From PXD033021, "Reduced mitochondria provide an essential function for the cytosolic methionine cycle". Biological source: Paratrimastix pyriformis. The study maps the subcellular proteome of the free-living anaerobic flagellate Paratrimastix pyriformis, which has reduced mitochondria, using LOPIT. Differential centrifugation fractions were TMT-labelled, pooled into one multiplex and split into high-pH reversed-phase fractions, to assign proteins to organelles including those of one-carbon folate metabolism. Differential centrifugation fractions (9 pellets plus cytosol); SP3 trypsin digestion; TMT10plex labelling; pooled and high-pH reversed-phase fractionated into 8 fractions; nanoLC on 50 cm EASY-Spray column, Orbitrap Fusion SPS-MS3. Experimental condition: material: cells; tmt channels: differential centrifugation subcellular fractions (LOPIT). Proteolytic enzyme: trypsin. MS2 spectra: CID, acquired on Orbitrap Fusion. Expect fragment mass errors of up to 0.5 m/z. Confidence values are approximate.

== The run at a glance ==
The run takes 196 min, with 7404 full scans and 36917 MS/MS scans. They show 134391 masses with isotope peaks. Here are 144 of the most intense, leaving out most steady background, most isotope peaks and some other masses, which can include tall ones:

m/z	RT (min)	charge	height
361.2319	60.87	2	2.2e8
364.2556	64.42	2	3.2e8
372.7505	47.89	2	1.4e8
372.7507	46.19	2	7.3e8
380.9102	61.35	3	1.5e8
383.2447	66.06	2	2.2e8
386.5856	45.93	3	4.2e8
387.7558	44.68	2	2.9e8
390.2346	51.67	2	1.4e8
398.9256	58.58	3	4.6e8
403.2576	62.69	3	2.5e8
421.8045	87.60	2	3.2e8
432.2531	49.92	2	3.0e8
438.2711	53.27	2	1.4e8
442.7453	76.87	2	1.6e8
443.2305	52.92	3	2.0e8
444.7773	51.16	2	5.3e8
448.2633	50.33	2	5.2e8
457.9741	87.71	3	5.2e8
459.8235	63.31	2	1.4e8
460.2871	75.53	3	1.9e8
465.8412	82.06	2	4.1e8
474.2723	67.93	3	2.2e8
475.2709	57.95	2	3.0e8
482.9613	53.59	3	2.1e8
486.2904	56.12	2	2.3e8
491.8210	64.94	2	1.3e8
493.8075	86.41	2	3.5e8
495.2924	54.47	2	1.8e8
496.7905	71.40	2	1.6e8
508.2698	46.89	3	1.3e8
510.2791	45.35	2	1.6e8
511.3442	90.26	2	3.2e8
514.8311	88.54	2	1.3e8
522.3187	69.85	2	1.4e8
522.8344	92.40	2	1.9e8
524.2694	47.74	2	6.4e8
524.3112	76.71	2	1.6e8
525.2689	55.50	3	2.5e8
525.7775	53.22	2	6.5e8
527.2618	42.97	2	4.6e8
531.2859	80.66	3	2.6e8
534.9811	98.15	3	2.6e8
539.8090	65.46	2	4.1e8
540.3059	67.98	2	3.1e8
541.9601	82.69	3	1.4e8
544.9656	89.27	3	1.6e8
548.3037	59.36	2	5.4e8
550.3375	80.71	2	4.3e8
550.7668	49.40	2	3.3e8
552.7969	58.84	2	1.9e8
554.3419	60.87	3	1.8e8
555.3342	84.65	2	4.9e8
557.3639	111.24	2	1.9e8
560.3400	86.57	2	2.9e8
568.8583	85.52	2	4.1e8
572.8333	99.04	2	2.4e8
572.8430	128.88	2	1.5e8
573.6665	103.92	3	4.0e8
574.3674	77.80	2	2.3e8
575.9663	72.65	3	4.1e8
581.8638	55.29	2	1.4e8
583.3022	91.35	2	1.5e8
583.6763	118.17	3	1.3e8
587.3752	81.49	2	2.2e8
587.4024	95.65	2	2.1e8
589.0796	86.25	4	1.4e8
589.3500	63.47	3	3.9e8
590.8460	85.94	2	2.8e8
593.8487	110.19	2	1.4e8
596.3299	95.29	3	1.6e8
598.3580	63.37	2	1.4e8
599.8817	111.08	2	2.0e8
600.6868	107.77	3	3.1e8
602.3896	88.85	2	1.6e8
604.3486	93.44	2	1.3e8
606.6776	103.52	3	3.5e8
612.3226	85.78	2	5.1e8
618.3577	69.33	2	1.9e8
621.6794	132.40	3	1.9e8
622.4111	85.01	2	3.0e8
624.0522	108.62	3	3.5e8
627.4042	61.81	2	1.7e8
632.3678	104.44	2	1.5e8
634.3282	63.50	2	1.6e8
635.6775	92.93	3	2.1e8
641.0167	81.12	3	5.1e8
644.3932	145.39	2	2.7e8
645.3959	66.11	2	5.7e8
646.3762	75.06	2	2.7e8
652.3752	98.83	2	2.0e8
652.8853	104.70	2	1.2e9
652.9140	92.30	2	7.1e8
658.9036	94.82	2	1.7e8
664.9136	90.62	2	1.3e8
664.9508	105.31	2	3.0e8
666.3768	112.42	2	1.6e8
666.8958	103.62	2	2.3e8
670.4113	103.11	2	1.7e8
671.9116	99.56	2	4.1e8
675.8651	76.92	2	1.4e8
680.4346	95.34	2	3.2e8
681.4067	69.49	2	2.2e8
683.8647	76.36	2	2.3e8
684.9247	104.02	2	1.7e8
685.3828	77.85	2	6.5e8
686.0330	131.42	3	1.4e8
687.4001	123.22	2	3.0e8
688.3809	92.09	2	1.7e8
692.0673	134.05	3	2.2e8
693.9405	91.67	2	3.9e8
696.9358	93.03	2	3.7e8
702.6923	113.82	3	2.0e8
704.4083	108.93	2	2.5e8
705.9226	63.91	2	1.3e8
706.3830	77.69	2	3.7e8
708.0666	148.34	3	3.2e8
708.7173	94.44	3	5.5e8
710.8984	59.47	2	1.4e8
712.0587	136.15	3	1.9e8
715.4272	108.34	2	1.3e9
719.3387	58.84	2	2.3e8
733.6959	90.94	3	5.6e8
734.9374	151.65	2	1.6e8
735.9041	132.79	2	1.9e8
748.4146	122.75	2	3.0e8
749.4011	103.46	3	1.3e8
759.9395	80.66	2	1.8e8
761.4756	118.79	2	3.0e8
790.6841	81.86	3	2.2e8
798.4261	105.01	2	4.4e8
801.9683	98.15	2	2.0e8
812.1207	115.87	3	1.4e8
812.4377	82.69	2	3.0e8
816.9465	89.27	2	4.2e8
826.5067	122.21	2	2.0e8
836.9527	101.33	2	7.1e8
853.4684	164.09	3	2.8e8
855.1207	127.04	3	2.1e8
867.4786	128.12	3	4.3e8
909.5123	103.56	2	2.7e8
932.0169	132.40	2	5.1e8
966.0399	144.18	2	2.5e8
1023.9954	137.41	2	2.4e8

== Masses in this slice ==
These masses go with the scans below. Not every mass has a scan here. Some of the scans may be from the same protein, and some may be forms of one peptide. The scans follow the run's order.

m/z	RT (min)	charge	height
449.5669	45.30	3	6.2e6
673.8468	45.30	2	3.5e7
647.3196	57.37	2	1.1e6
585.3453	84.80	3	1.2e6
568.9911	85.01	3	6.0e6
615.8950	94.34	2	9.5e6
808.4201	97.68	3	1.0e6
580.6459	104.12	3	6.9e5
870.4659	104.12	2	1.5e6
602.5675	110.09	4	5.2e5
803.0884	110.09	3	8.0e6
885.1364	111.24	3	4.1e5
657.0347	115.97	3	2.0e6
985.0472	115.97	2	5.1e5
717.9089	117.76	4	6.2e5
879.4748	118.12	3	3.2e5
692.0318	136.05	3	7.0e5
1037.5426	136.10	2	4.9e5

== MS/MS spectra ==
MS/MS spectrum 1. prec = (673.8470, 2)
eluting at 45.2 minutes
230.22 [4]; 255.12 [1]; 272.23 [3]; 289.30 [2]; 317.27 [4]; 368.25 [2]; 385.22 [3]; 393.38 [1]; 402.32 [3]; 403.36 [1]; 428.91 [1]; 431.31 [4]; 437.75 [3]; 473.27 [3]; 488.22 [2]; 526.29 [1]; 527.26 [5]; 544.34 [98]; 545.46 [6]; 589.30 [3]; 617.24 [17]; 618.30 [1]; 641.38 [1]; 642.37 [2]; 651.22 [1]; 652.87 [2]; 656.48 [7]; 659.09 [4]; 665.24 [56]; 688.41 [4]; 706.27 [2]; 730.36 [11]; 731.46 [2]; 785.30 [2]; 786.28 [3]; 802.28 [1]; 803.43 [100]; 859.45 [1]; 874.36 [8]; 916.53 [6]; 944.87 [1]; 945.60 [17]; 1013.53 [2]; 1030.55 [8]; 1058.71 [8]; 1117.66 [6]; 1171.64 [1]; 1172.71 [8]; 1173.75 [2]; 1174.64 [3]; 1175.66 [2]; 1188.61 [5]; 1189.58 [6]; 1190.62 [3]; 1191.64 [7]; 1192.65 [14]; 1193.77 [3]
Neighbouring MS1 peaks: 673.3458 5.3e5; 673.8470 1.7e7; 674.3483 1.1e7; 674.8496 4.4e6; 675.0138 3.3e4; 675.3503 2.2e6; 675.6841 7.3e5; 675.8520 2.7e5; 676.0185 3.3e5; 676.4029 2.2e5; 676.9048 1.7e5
Labelled peaks: y3 +LNR (402.32), y4 +A (473.27), y5 +A (544.34), y7 +AD (730.36), y9 +GE (916.53), y10 +N (1030.55), b1 +(tmt)-S (317.27), b2 +N (431.31), b3 +G (488.22), b4 +E (617.24), b5 +A (688.41), b6 +D (803.43), b7 +A (874.36), b8 +A (945.60), b9 +L (1058.71), b10 +N (1172.71), y2-NH3 (272.23), y3-NH3 (385.22), y5-NH3 (527.26), y6-H2O (641.38), y10-NH3 (1013.53), a4 (589.30), p-H2O(2+) (665.24), y5 isotope (545.46), b4 isotope (618.30), y7 isotope (731.46), b10 isotope (1173.75)
Best candidate: (tmt)-SNGEADAALNR (99%)

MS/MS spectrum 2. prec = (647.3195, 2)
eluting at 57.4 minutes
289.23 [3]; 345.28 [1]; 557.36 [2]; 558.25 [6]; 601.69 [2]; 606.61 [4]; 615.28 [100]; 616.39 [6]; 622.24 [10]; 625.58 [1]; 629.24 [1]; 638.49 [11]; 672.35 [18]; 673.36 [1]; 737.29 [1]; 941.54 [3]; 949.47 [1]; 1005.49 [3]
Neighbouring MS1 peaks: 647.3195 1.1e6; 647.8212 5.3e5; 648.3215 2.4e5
Labelled peaks: y2 +NR (289.23), y5 +M(ox)GE (622.24), y6 +D (737.29), y8 +LV (949.47), b1 +(tmt)-D (345.28), b3 +LV (557.36), b4 +D (672.35), b7 +M(ox)GE (1005.49), p-H2O(2+) (638.49), b4 isotope (673.36)
Best candidate: (tmt)-DLVDM(ox)GENR (99%)

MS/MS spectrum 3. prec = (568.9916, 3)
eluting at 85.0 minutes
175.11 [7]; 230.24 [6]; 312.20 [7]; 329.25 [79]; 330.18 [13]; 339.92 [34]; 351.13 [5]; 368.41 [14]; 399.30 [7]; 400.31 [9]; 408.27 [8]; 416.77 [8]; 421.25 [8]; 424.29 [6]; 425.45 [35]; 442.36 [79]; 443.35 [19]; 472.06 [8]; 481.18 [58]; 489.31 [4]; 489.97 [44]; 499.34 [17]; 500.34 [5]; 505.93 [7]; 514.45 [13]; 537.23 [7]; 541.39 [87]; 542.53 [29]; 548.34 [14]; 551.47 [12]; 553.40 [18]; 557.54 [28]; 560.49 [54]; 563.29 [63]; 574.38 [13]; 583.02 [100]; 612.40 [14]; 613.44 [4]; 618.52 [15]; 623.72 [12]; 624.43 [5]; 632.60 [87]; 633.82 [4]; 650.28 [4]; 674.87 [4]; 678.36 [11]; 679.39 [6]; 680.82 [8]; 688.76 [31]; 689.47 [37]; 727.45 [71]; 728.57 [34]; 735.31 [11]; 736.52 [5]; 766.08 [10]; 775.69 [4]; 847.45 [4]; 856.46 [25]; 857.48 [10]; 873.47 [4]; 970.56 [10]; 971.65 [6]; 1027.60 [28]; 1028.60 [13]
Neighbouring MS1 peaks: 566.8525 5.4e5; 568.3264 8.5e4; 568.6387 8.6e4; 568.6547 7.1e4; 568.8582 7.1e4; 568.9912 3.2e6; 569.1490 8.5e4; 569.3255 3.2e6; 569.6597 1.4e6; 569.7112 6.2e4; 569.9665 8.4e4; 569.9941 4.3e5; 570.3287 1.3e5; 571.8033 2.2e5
Labelled peaks: y1 +R (175.11), y4 +IPG (442.36), y5 +V (541.39), y6 +H (678.36), y6(2+) (339.92), y7 +G (735.31), y7(2+) (368.41), y8(2+) +N (425.45), y9(2+) +E (489.97), b2 +(tmt)-VA (400.31), b3 +V (499.34), b4 +L (612.40), b5 +D (727.45), b6 +E (856.46), b7 +N (970.56), b8 +G (1027.60), b8(2+) (514.45), b9(2+) +H (583.02), b10(2+) +V (632.60), b13(2+) +IPG (766.08), y3-NH3 (312.20), y4-H2O (424.29), y3 or b1 (329.25), y13(2+) or b11(2+) (688.76), p-H2O(3+) (563.29), y4 isotope (443.35), b3 isotope (500.34), y5 isotope (542.53), b4 isotope (613.44), y6 isotope (679.39), b5 isotope (728.57), b6 isotope (857.48), b7 isotope (971.65), b8 isotope (1028.60)
Best candidate: (tmt)-VAVLDENGHVIPGR (99%)

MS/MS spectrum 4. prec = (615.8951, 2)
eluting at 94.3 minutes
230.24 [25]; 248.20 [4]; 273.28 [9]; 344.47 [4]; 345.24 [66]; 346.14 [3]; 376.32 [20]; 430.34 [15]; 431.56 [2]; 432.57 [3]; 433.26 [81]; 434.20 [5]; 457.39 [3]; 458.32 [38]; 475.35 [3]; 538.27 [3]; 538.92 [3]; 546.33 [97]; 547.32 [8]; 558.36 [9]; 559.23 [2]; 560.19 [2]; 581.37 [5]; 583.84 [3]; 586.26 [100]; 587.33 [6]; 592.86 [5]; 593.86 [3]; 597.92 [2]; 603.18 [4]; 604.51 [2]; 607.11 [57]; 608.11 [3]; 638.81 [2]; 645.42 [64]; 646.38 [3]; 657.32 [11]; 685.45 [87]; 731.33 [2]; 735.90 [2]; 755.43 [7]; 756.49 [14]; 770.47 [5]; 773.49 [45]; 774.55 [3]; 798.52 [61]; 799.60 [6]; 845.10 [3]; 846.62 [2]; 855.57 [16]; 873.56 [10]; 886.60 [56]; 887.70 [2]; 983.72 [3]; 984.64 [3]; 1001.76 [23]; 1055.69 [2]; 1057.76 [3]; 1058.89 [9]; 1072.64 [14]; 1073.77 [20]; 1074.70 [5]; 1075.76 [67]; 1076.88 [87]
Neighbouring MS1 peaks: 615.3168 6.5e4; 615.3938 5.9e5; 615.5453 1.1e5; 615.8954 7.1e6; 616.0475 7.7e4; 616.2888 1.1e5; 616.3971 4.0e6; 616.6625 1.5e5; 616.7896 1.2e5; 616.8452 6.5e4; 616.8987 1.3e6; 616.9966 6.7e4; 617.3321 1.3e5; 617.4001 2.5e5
Labelled peaks: y1 +K(tmt) (376.32), y2 +G (433.26), y3 +L (546.33), y4 +V (645.42), y6 +AG (773.49), b2 +(tmt)-EV (458.32), b4 +AG (586.26), b5 +V (685.45), b6 +L (798.52), b7 +G (855.57), y6-NH3 (756.49), a2 (430.34), a4 (558.36), a5 (657.32), a6 (770.47), p-H2O(2+) (607.11), y2 isotope (434.20), y3 isotope (547.32), b4 isotope (587.33), y4 isotope (646.38), y6 isotope (774.55), b6 isotope (799.60)
Best candidate: (tmt)-EVAGVLGK(tmt) (70%)

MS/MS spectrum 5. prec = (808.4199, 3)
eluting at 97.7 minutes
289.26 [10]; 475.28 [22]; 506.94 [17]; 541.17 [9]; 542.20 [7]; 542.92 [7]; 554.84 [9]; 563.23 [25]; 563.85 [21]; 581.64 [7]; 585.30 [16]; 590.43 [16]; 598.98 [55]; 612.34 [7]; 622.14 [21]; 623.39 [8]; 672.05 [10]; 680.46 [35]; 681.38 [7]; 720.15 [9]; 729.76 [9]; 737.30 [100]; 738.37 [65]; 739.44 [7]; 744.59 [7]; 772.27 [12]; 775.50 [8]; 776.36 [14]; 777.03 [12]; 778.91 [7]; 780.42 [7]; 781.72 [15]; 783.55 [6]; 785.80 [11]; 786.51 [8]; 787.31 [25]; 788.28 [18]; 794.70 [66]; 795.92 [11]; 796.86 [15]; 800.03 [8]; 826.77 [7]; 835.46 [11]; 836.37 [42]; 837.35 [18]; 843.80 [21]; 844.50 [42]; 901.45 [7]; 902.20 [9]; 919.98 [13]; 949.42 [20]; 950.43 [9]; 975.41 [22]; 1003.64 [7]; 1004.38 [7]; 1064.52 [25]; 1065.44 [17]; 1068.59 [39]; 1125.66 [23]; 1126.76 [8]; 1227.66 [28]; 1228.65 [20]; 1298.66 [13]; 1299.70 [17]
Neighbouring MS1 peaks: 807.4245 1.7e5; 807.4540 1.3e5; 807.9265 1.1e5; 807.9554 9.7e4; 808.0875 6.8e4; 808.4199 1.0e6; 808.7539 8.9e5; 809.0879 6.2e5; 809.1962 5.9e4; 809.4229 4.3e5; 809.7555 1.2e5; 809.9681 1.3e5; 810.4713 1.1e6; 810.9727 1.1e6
Against scan 2, the neutral mass is about 1129.61 Da heavier. Shared peaks include scan 2's y2, y5, y6 and y8.
Labelled peaks: y2 +NR (289.26), y4 +GE (475.28), y5 +M(ox) (622.14), y6 +D (737.30), y7 +V (836.37), y8 +L (949.42), y9 +D (1064.52), y10 +Y (1227.66), y11 +A (1298.66), y16(2+) (919.98), b3 +INK(tmt) (585.30), b5 +PT (783.55), b7(2+) +TQ (506.94), b8 +I (1125.66), b9(2+) +A (598.98), b10(2+) +Y (680.46), b12(2+) +DL (794.70), b14(2+) +VD (901.45), b15(2+) +M(ox) (975.41), b16(2+) +G (1003.64), b13-NH3(2+) or b13-H2O(2+) (835.46), y7 isotope (837.35), y8 isotope (950.43), y9 isotope (1065.44), b8 isotope (1126.76), y10 isotope (1228.65)
Best candidate: INK(tmt)PTTQIAYDLVDM(ox)GENR (99%)

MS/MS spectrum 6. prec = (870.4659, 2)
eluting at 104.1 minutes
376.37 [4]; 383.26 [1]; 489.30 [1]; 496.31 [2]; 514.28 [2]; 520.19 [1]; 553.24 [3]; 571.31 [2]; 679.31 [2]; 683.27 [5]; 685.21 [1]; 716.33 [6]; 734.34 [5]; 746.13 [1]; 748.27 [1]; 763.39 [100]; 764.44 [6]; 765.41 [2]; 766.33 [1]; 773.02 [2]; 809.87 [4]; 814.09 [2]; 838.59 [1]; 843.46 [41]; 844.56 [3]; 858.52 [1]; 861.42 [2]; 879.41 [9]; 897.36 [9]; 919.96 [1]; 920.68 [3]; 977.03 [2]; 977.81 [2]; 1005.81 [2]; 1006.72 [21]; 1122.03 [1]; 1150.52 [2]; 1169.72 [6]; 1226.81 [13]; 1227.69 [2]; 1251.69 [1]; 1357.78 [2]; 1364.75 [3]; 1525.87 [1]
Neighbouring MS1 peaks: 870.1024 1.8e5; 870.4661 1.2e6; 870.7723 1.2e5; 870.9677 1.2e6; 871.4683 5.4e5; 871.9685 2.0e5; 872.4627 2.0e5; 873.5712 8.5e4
Labelled peaks: y1 +K(tmt) (376.37), y5 (843.46), y6 +Y (1006.72), y7 +Y (1169.72), y8 +G (1226.81), y11(2+) +PAM (763.39), b6 (571.31), b7 +Y (734.34), b8 +Y (897.36), b12 (1364.75), b6-H2O (553.24), b7-H2O (716.33), b8-H2O (879.41), p-H2O(2+) (861.42), y5 isotope (844.56), y8 isotope (1227.69)
Best candidate: TLPAMGYYPEQIK(tmt) (99%)

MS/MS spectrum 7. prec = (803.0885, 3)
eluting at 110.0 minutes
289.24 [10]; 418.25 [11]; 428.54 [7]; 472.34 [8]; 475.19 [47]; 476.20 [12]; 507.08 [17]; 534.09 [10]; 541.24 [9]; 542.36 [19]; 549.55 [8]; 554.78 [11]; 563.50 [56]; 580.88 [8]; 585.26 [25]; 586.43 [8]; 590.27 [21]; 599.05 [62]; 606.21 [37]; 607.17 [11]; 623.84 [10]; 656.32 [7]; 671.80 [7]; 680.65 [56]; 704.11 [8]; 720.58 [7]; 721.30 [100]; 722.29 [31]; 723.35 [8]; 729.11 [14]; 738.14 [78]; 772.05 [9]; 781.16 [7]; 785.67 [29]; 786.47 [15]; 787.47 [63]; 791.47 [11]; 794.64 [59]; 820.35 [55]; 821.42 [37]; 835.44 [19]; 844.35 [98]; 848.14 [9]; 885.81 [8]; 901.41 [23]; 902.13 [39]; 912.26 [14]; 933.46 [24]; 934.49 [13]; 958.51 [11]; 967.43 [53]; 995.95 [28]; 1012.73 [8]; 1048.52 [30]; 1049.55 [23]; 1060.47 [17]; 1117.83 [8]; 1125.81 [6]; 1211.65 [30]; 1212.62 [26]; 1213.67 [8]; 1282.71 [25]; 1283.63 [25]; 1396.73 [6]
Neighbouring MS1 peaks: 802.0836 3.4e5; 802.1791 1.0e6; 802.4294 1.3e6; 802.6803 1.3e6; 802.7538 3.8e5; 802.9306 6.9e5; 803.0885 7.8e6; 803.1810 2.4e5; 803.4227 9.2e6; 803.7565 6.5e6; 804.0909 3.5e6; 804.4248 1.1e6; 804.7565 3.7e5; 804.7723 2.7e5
Compared with scan 5, this peptide measures about 15.99 Da lighter. The peaks in common include scan 5's b7(2+), b8, b9(2+), b10(2+), b12(2+), b14(2+), y2 and y4. Shifted by that mass, divided by the ion's charge: that scan's b15(2+) to 967.43, b16(2+) to 995.95, y6 to 721.30, y7 to 820.35, y8 to 933.46.
Labelled peaks: y2 +NR (289.24), y3 +E (418.25), y4 +G (475.19), y6 +DM (721.30), y7 +V (820.35), y8 +L (933.46), y9 +D (1048.52), y10 +Y (1211.65), y11 +A (1282.71), y16(2+) (912.26), b3 +INK(tmt) (585.26), b7 (1012.73), b7(2+) (507.08), b8 +I (1125.81), b8(2+) (563.50), b9(2+) +A (599.05), b10(2+) +Y (680.65), b11(2+) +D (738.14), b12(2+) +L (794.64), b13(2+) +V (844.35), b14(2+) +D (901.41), b15(2+) +M (967.43), b16(2+) +G (995.95), b17(2+) +E (1060.47), b11-H2O(2+) (729.11), b12-H2O(2+) (785.67), y5 or y10(2+) (606.21), b13-NH3(2+) or b13-H2O(2+) (835.44), b15-NH3(2+) or b15-H2O(2+) (958.51), y4 isotope (476.20), b3 isotope (586.43), y6 isotope (722.29), y7 isotope (821.42), y8 isotope (934.49), y9 isotope (1049.55), y10 isotope (1212.62), y11 isotope (1283.63)
Best candidate: INK(tmt)PTTQIAYDLVDMGENR (99%)

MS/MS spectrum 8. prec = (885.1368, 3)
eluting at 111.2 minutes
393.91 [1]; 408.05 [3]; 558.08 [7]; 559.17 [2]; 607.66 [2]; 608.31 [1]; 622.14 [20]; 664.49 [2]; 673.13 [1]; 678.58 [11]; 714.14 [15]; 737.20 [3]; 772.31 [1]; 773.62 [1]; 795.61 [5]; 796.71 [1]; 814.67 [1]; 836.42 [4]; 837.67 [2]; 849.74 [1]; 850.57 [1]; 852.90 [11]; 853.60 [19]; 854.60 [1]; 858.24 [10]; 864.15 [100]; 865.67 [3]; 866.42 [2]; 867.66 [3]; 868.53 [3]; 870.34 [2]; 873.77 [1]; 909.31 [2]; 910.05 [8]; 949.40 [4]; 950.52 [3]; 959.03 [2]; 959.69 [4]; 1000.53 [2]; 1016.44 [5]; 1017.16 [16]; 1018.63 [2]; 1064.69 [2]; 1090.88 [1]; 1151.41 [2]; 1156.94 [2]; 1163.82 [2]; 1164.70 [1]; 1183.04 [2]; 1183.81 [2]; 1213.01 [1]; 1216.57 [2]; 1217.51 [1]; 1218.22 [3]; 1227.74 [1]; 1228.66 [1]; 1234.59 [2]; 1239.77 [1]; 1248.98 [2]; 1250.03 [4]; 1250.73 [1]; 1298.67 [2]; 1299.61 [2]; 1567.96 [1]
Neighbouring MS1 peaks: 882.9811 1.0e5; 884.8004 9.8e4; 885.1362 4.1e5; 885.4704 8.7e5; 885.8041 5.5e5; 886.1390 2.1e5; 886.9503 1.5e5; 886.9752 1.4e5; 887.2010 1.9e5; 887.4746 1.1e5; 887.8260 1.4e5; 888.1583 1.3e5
Labelled peaks: y5 (622.14), y6 +D (737.20), y7 +V (836.42), y8 +L (949.40), b6(2+) (558.08), b8(2+) +QI (678.58), b9(2+) +A (714.14), b10(2+) +Y (795.61), b11(2+) +D (852.90), b13(2+) +LV (959.03), b14(2+) +D (1016.44)
Best candidate: (tmt)-IN(deam)K(tmt)PTTQIAYDLVDM(ox)GENR (45%); (tmt)-INK(tmt)PTTQ(deam)IAYDLVDM(ox)GENR (40%)

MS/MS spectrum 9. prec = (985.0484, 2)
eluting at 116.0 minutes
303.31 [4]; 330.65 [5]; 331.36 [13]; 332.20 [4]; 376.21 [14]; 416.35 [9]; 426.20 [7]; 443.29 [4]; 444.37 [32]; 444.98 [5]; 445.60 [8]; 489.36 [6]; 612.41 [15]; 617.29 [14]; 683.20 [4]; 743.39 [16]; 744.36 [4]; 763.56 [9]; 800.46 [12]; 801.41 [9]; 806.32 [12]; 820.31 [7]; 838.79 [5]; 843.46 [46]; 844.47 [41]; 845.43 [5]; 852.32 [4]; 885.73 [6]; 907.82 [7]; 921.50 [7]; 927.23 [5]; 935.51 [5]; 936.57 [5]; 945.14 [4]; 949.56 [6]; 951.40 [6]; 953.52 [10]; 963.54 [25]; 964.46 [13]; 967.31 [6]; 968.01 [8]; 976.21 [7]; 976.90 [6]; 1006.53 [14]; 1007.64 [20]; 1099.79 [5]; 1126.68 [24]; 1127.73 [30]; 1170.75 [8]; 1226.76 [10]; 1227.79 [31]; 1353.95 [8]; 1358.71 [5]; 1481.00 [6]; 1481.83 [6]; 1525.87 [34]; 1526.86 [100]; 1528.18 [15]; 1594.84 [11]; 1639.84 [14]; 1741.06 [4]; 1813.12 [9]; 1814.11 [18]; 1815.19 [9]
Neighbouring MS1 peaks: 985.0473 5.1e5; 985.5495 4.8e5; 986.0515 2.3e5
Relative to scan 6, this peptide measures about 229.16 Da heavier. The peaks in common include scan 6's y1, y5, y6, y8 and y11(2+). Moved by the same mass: that scan's b6 to 800.46, b7 to 963.54, b8 to 1126.68.
Labelled peaks: y1 +K(tmt) (376.21), y2 +I (489.36), y3 +Q (617.29), y5 +PE (843.46), y6 +Y (1006.53), y8 +GY (1226.76), y11 +PAM (1525.87), y11(2+) (763.56), y12(2+) +L (820.31), b1 +(tmt)-T (331.36), b2 +L (444.37), b4 +PA (612.41), b5 +M (743.39), b6 +G (800.46), b7 +Y (963.54), b8 +Y (1126.68), b11 +PEQ (1481.00), b2-H2O (426.20), a1 (303.31), a2 (416.35), a7 (935.51), p-H2O(2+) (976.21), b5 isotope (744.36), b7 isotope (964.46), b11 isotope (1481.83)
Best candidate: (tmt)-TLPAMGYYPEQIK(tmt) (99%)

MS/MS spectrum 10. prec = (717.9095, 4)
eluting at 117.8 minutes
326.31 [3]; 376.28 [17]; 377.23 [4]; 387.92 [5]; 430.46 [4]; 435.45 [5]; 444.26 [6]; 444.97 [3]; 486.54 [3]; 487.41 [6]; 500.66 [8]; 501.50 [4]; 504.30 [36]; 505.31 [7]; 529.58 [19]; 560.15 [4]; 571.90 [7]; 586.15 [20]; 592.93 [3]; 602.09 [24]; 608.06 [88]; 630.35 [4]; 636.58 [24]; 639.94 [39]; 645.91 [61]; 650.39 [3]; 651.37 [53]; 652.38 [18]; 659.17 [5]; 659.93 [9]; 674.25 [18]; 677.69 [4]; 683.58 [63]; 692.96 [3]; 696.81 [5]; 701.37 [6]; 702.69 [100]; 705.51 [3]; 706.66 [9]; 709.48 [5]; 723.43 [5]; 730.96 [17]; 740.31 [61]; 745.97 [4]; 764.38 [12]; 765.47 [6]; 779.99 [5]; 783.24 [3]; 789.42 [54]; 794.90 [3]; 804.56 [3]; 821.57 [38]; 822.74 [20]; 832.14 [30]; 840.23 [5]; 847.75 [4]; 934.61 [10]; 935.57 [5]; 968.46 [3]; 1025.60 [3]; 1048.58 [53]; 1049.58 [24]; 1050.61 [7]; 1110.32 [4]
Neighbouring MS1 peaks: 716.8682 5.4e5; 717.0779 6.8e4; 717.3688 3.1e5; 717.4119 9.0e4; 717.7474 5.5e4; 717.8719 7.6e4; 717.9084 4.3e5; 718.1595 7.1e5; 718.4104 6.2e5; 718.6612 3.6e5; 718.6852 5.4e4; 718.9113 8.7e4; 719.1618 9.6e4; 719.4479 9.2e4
Labelled peaks: y1 +K(tmt) (376.28), y2 +Q (504.30), y3 +F (651.37), y4 +I (764.38), y5 +G (821.57), y6 +I (934.61), b8 (1048.58), b17(3+) (645.91), b18(3+) +I (683.58), b19(3+) +G (702.69), b20(3+) +I (740.31), b21(3+) +F (789.42), b22(3+) +Q (832.14), b16(3+) or y15(3+) (608.06), y1 isotope (377.23), y2 isotope (505.31), y3 isotope (652.38), y4 isotope (765.47), y5 isotope (822.74), y6 isotope (935.57), b8 isotope (1049.58)
Best candidate: (tmt)-YGAAEIVDPRPAAHGSLIGIFQK(tmt) (90%)

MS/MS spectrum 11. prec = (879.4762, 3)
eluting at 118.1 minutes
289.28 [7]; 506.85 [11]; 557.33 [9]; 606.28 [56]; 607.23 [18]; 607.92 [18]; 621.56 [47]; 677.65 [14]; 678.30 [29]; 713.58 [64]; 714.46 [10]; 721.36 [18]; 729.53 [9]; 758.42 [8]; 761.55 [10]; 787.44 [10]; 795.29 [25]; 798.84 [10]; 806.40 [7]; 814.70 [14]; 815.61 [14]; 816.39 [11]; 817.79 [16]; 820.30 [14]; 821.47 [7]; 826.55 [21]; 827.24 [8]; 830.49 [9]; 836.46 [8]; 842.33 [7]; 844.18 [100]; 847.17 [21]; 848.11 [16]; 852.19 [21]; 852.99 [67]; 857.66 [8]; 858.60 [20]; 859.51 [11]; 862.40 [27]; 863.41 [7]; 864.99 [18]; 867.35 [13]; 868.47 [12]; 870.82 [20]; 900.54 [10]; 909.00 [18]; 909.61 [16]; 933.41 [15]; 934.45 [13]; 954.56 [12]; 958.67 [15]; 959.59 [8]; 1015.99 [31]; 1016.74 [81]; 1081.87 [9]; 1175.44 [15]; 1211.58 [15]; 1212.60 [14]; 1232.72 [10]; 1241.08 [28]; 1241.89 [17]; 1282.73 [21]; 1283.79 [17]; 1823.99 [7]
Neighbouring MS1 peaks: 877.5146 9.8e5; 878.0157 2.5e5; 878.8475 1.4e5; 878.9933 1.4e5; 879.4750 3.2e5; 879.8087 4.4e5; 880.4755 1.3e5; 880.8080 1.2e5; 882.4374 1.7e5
Relative to scan 7, this peptide measures about 229.16 Da heavier. The peaks in common include that scan's y2, y6, y7, y8, y10 and y11. Moved by the same mass, divided by the ion's charge: scan 7's b3 to 814.70, b7(2+) to 621.56, b8(2+) to 678.30, b9(2+) to 713.58, b10(2+) to 795.29.
Labelled peaks: y2 +NR (289.28), y5 +MGE (606.28), y6 +D (721.36), y7 +V (820.30), y8 +L (933.41), y10 +YD (1211.58), y11 +A (1282.73), b3 +(tmt)-INK(tmt) (814.70), b5(2+) +PT (506.85), b6(2+) +T (557.33), b7(2+) +Q (621.56), b8(2+) +I (678.30), b9(2+) +A (713.58), b10(2+) +Y (795.29), b12(2+) +DL (909.00), b13(2+) +V (958.67), b14(2+) +D (1015.99), b15(2+) or y17-H2O(2+) (1081.87), y5 isotope (607.23), y7 isotope (821.47), y10 isotope (1212.60), y11 isotope (1283.79)
Best candidate: (tmt)-INK(tmt)PTTQIAYDLVDMGENR (99%)

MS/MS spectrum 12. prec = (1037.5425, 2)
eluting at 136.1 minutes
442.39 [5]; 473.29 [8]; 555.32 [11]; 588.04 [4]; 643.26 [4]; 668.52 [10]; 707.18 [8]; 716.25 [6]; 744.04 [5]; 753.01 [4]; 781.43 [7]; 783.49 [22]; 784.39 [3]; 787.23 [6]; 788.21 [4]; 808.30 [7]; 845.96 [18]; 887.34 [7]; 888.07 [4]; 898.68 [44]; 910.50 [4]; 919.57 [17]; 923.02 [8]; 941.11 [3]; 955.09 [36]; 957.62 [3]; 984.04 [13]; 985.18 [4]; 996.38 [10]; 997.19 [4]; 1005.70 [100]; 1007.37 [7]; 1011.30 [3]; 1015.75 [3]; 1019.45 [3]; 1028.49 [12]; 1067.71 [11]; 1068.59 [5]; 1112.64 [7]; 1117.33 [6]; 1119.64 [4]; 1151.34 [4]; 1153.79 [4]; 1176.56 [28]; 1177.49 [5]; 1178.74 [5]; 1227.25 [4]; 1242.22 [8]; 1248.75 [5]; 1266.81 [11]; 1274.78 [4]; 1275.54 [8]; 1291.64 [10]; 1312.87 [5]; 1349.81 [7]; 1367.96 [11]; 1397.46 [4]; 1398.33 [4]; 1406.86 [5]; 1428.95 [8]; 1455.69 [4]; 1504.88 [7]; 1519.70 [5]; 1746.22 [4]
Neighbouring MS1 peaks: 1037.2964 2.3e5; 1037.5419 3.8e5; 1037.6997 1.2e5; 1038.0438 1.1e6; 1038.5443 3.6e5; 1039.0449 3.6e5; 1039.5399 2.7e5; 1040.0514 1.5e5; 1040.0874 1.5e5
Labelled peaks: y6 (707.18), y7 +T (808.30), y10 +PTL (1119.64), y11 +G (1176.56), y12 +D (1291.64), y14 +ID (1519.70), b2 +(tmt)-VL (442.39), b3 +L (555.32), b4 +I (668.52), b5 +D (783.49), b6 +D (898.68), b9 +GPT (1153.79), b10 +L (1266.81), b11 +T (1367.96), b12 +H (1504.88), b14(2+) +GE (845.96), b15(2+) +M(ox) (919.57), b16(2+) +A (955.09), b10-H2O (1248.75), b11-H2O (1349.81), p-H2O(2+) (1028.49), b5 isotope (784.39), y11 isotope (1177.49)
Best candidate: (tmt)-VLLIDDGPTLTHGEM(ox)AF (99%)

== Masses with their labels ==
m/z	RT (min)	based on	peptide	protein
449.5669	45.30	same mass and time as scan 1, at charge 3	(tmt)-SNGEADAALNR	40S ribosomal protein S21 (A0ABQ8UJA5)
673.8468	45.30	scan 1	(tmt)-SNGEADAALNR	40S ribosomal protein S21 (A0ABQ8UJA5)
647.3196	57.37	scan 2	(tmt)-DLVDM(ox)GENR	Cobalamin synthesis protein P47K (A0ABQ8UME8)
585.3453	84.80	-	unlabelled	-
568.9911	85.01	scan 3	(tmt)-VAVLDENGHVIPGR	40S ribosomal protein S21 (A0ABQ8UJA5)
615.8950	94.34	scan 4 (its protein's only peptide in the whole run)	(tmt)-EVAGVLGK(tmt) (uncertain)	PiggyBac transposable element-derived protein 5 (A0ABQ8UI97), if the peptide is right (rests on one peptide)
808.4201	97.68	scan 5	INK(tmt)PTTQIAYDLVDM(ox)GENR	Cobalamin synthesis protein P47K (A0ABQ8UME8)
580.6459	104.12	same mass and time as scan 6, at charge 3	TLPAMGYYPEQIK(tmt)	Cobalamin synthesis protein P47K (A0ABQ8UME8)
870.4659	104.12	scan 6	TLPAMGYYPEQIK(tmt)	Cobalamin synthesis protein P47K (A0ABQ8UME8)
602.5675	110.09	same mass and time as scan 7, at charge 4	INK(tmt)PTTQIAYDLVDMGENR	Cobalamin synthesis protein P47K (A0ABQ8UME8)
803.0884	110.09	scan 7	INK(tmt)PTTQIAYDLVDMGENR	Cobalamin synthesis protein P47K (A0ABQ8UME8)
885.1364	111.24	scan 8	(tmt)-IN(deam)K(tmt)PTTQIAYDLVDM(ox)GENR (site uncertain)	Cobalamin synthesis protein P47K (A0ABQ8UME8)
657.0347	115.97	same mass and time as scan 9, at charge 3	(tmt)-TLPAMGYYPEQIK(tmt)	Cobalamin synthesis protein P47K (A0ABQ8UME8)
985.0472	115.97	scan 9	(tmt)-TLPAMGYYPEQIK(tmt)	Cobalamin synthesis protein P47K (A0ABQ8UME8)
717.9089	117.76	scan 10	(tmt)-YGAAEIVDPRPAAHGSLIGIFQK(tmt)	Cobalamin synthesis protein P47K (A0ABQ8UME8)
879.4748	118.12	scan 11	(tmt)-INK(tmt)PTTQIAYDLVDMGENR	Cobalamin synthesis protein P47K (A0ABQ8UME8)
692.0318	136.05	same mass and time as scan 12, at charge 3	(tmt)-VLLIDDGPTLTHGEM(ox)AF	Cobalamin synthesis protein P47K (A0ABQ8UME8)
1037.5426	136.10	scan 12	(tmt)-VLLIDDGPTLTHGEM(ox)AF	Cobalamin synthesis protein P47K (A0ABQ8UME8)

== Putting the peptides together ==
- Scans 1 and 3: 2 peptides of 40S ribosomal protein S21 (PAPYR_6997, A0ABQ8UJA5). These scans cover residues 33-46 and 58-68 of its 81 residues.
- Scans 2, 5, 6, 7, 8, 9, 10, 11 and 12: 5 peptides of Cobalamin synthesis protein P47K (PAPYR_6463, A0ABQ8UME8). These scans cover residues 876-892, 902-924, 931-943 and 971-989 of its 1007 residues.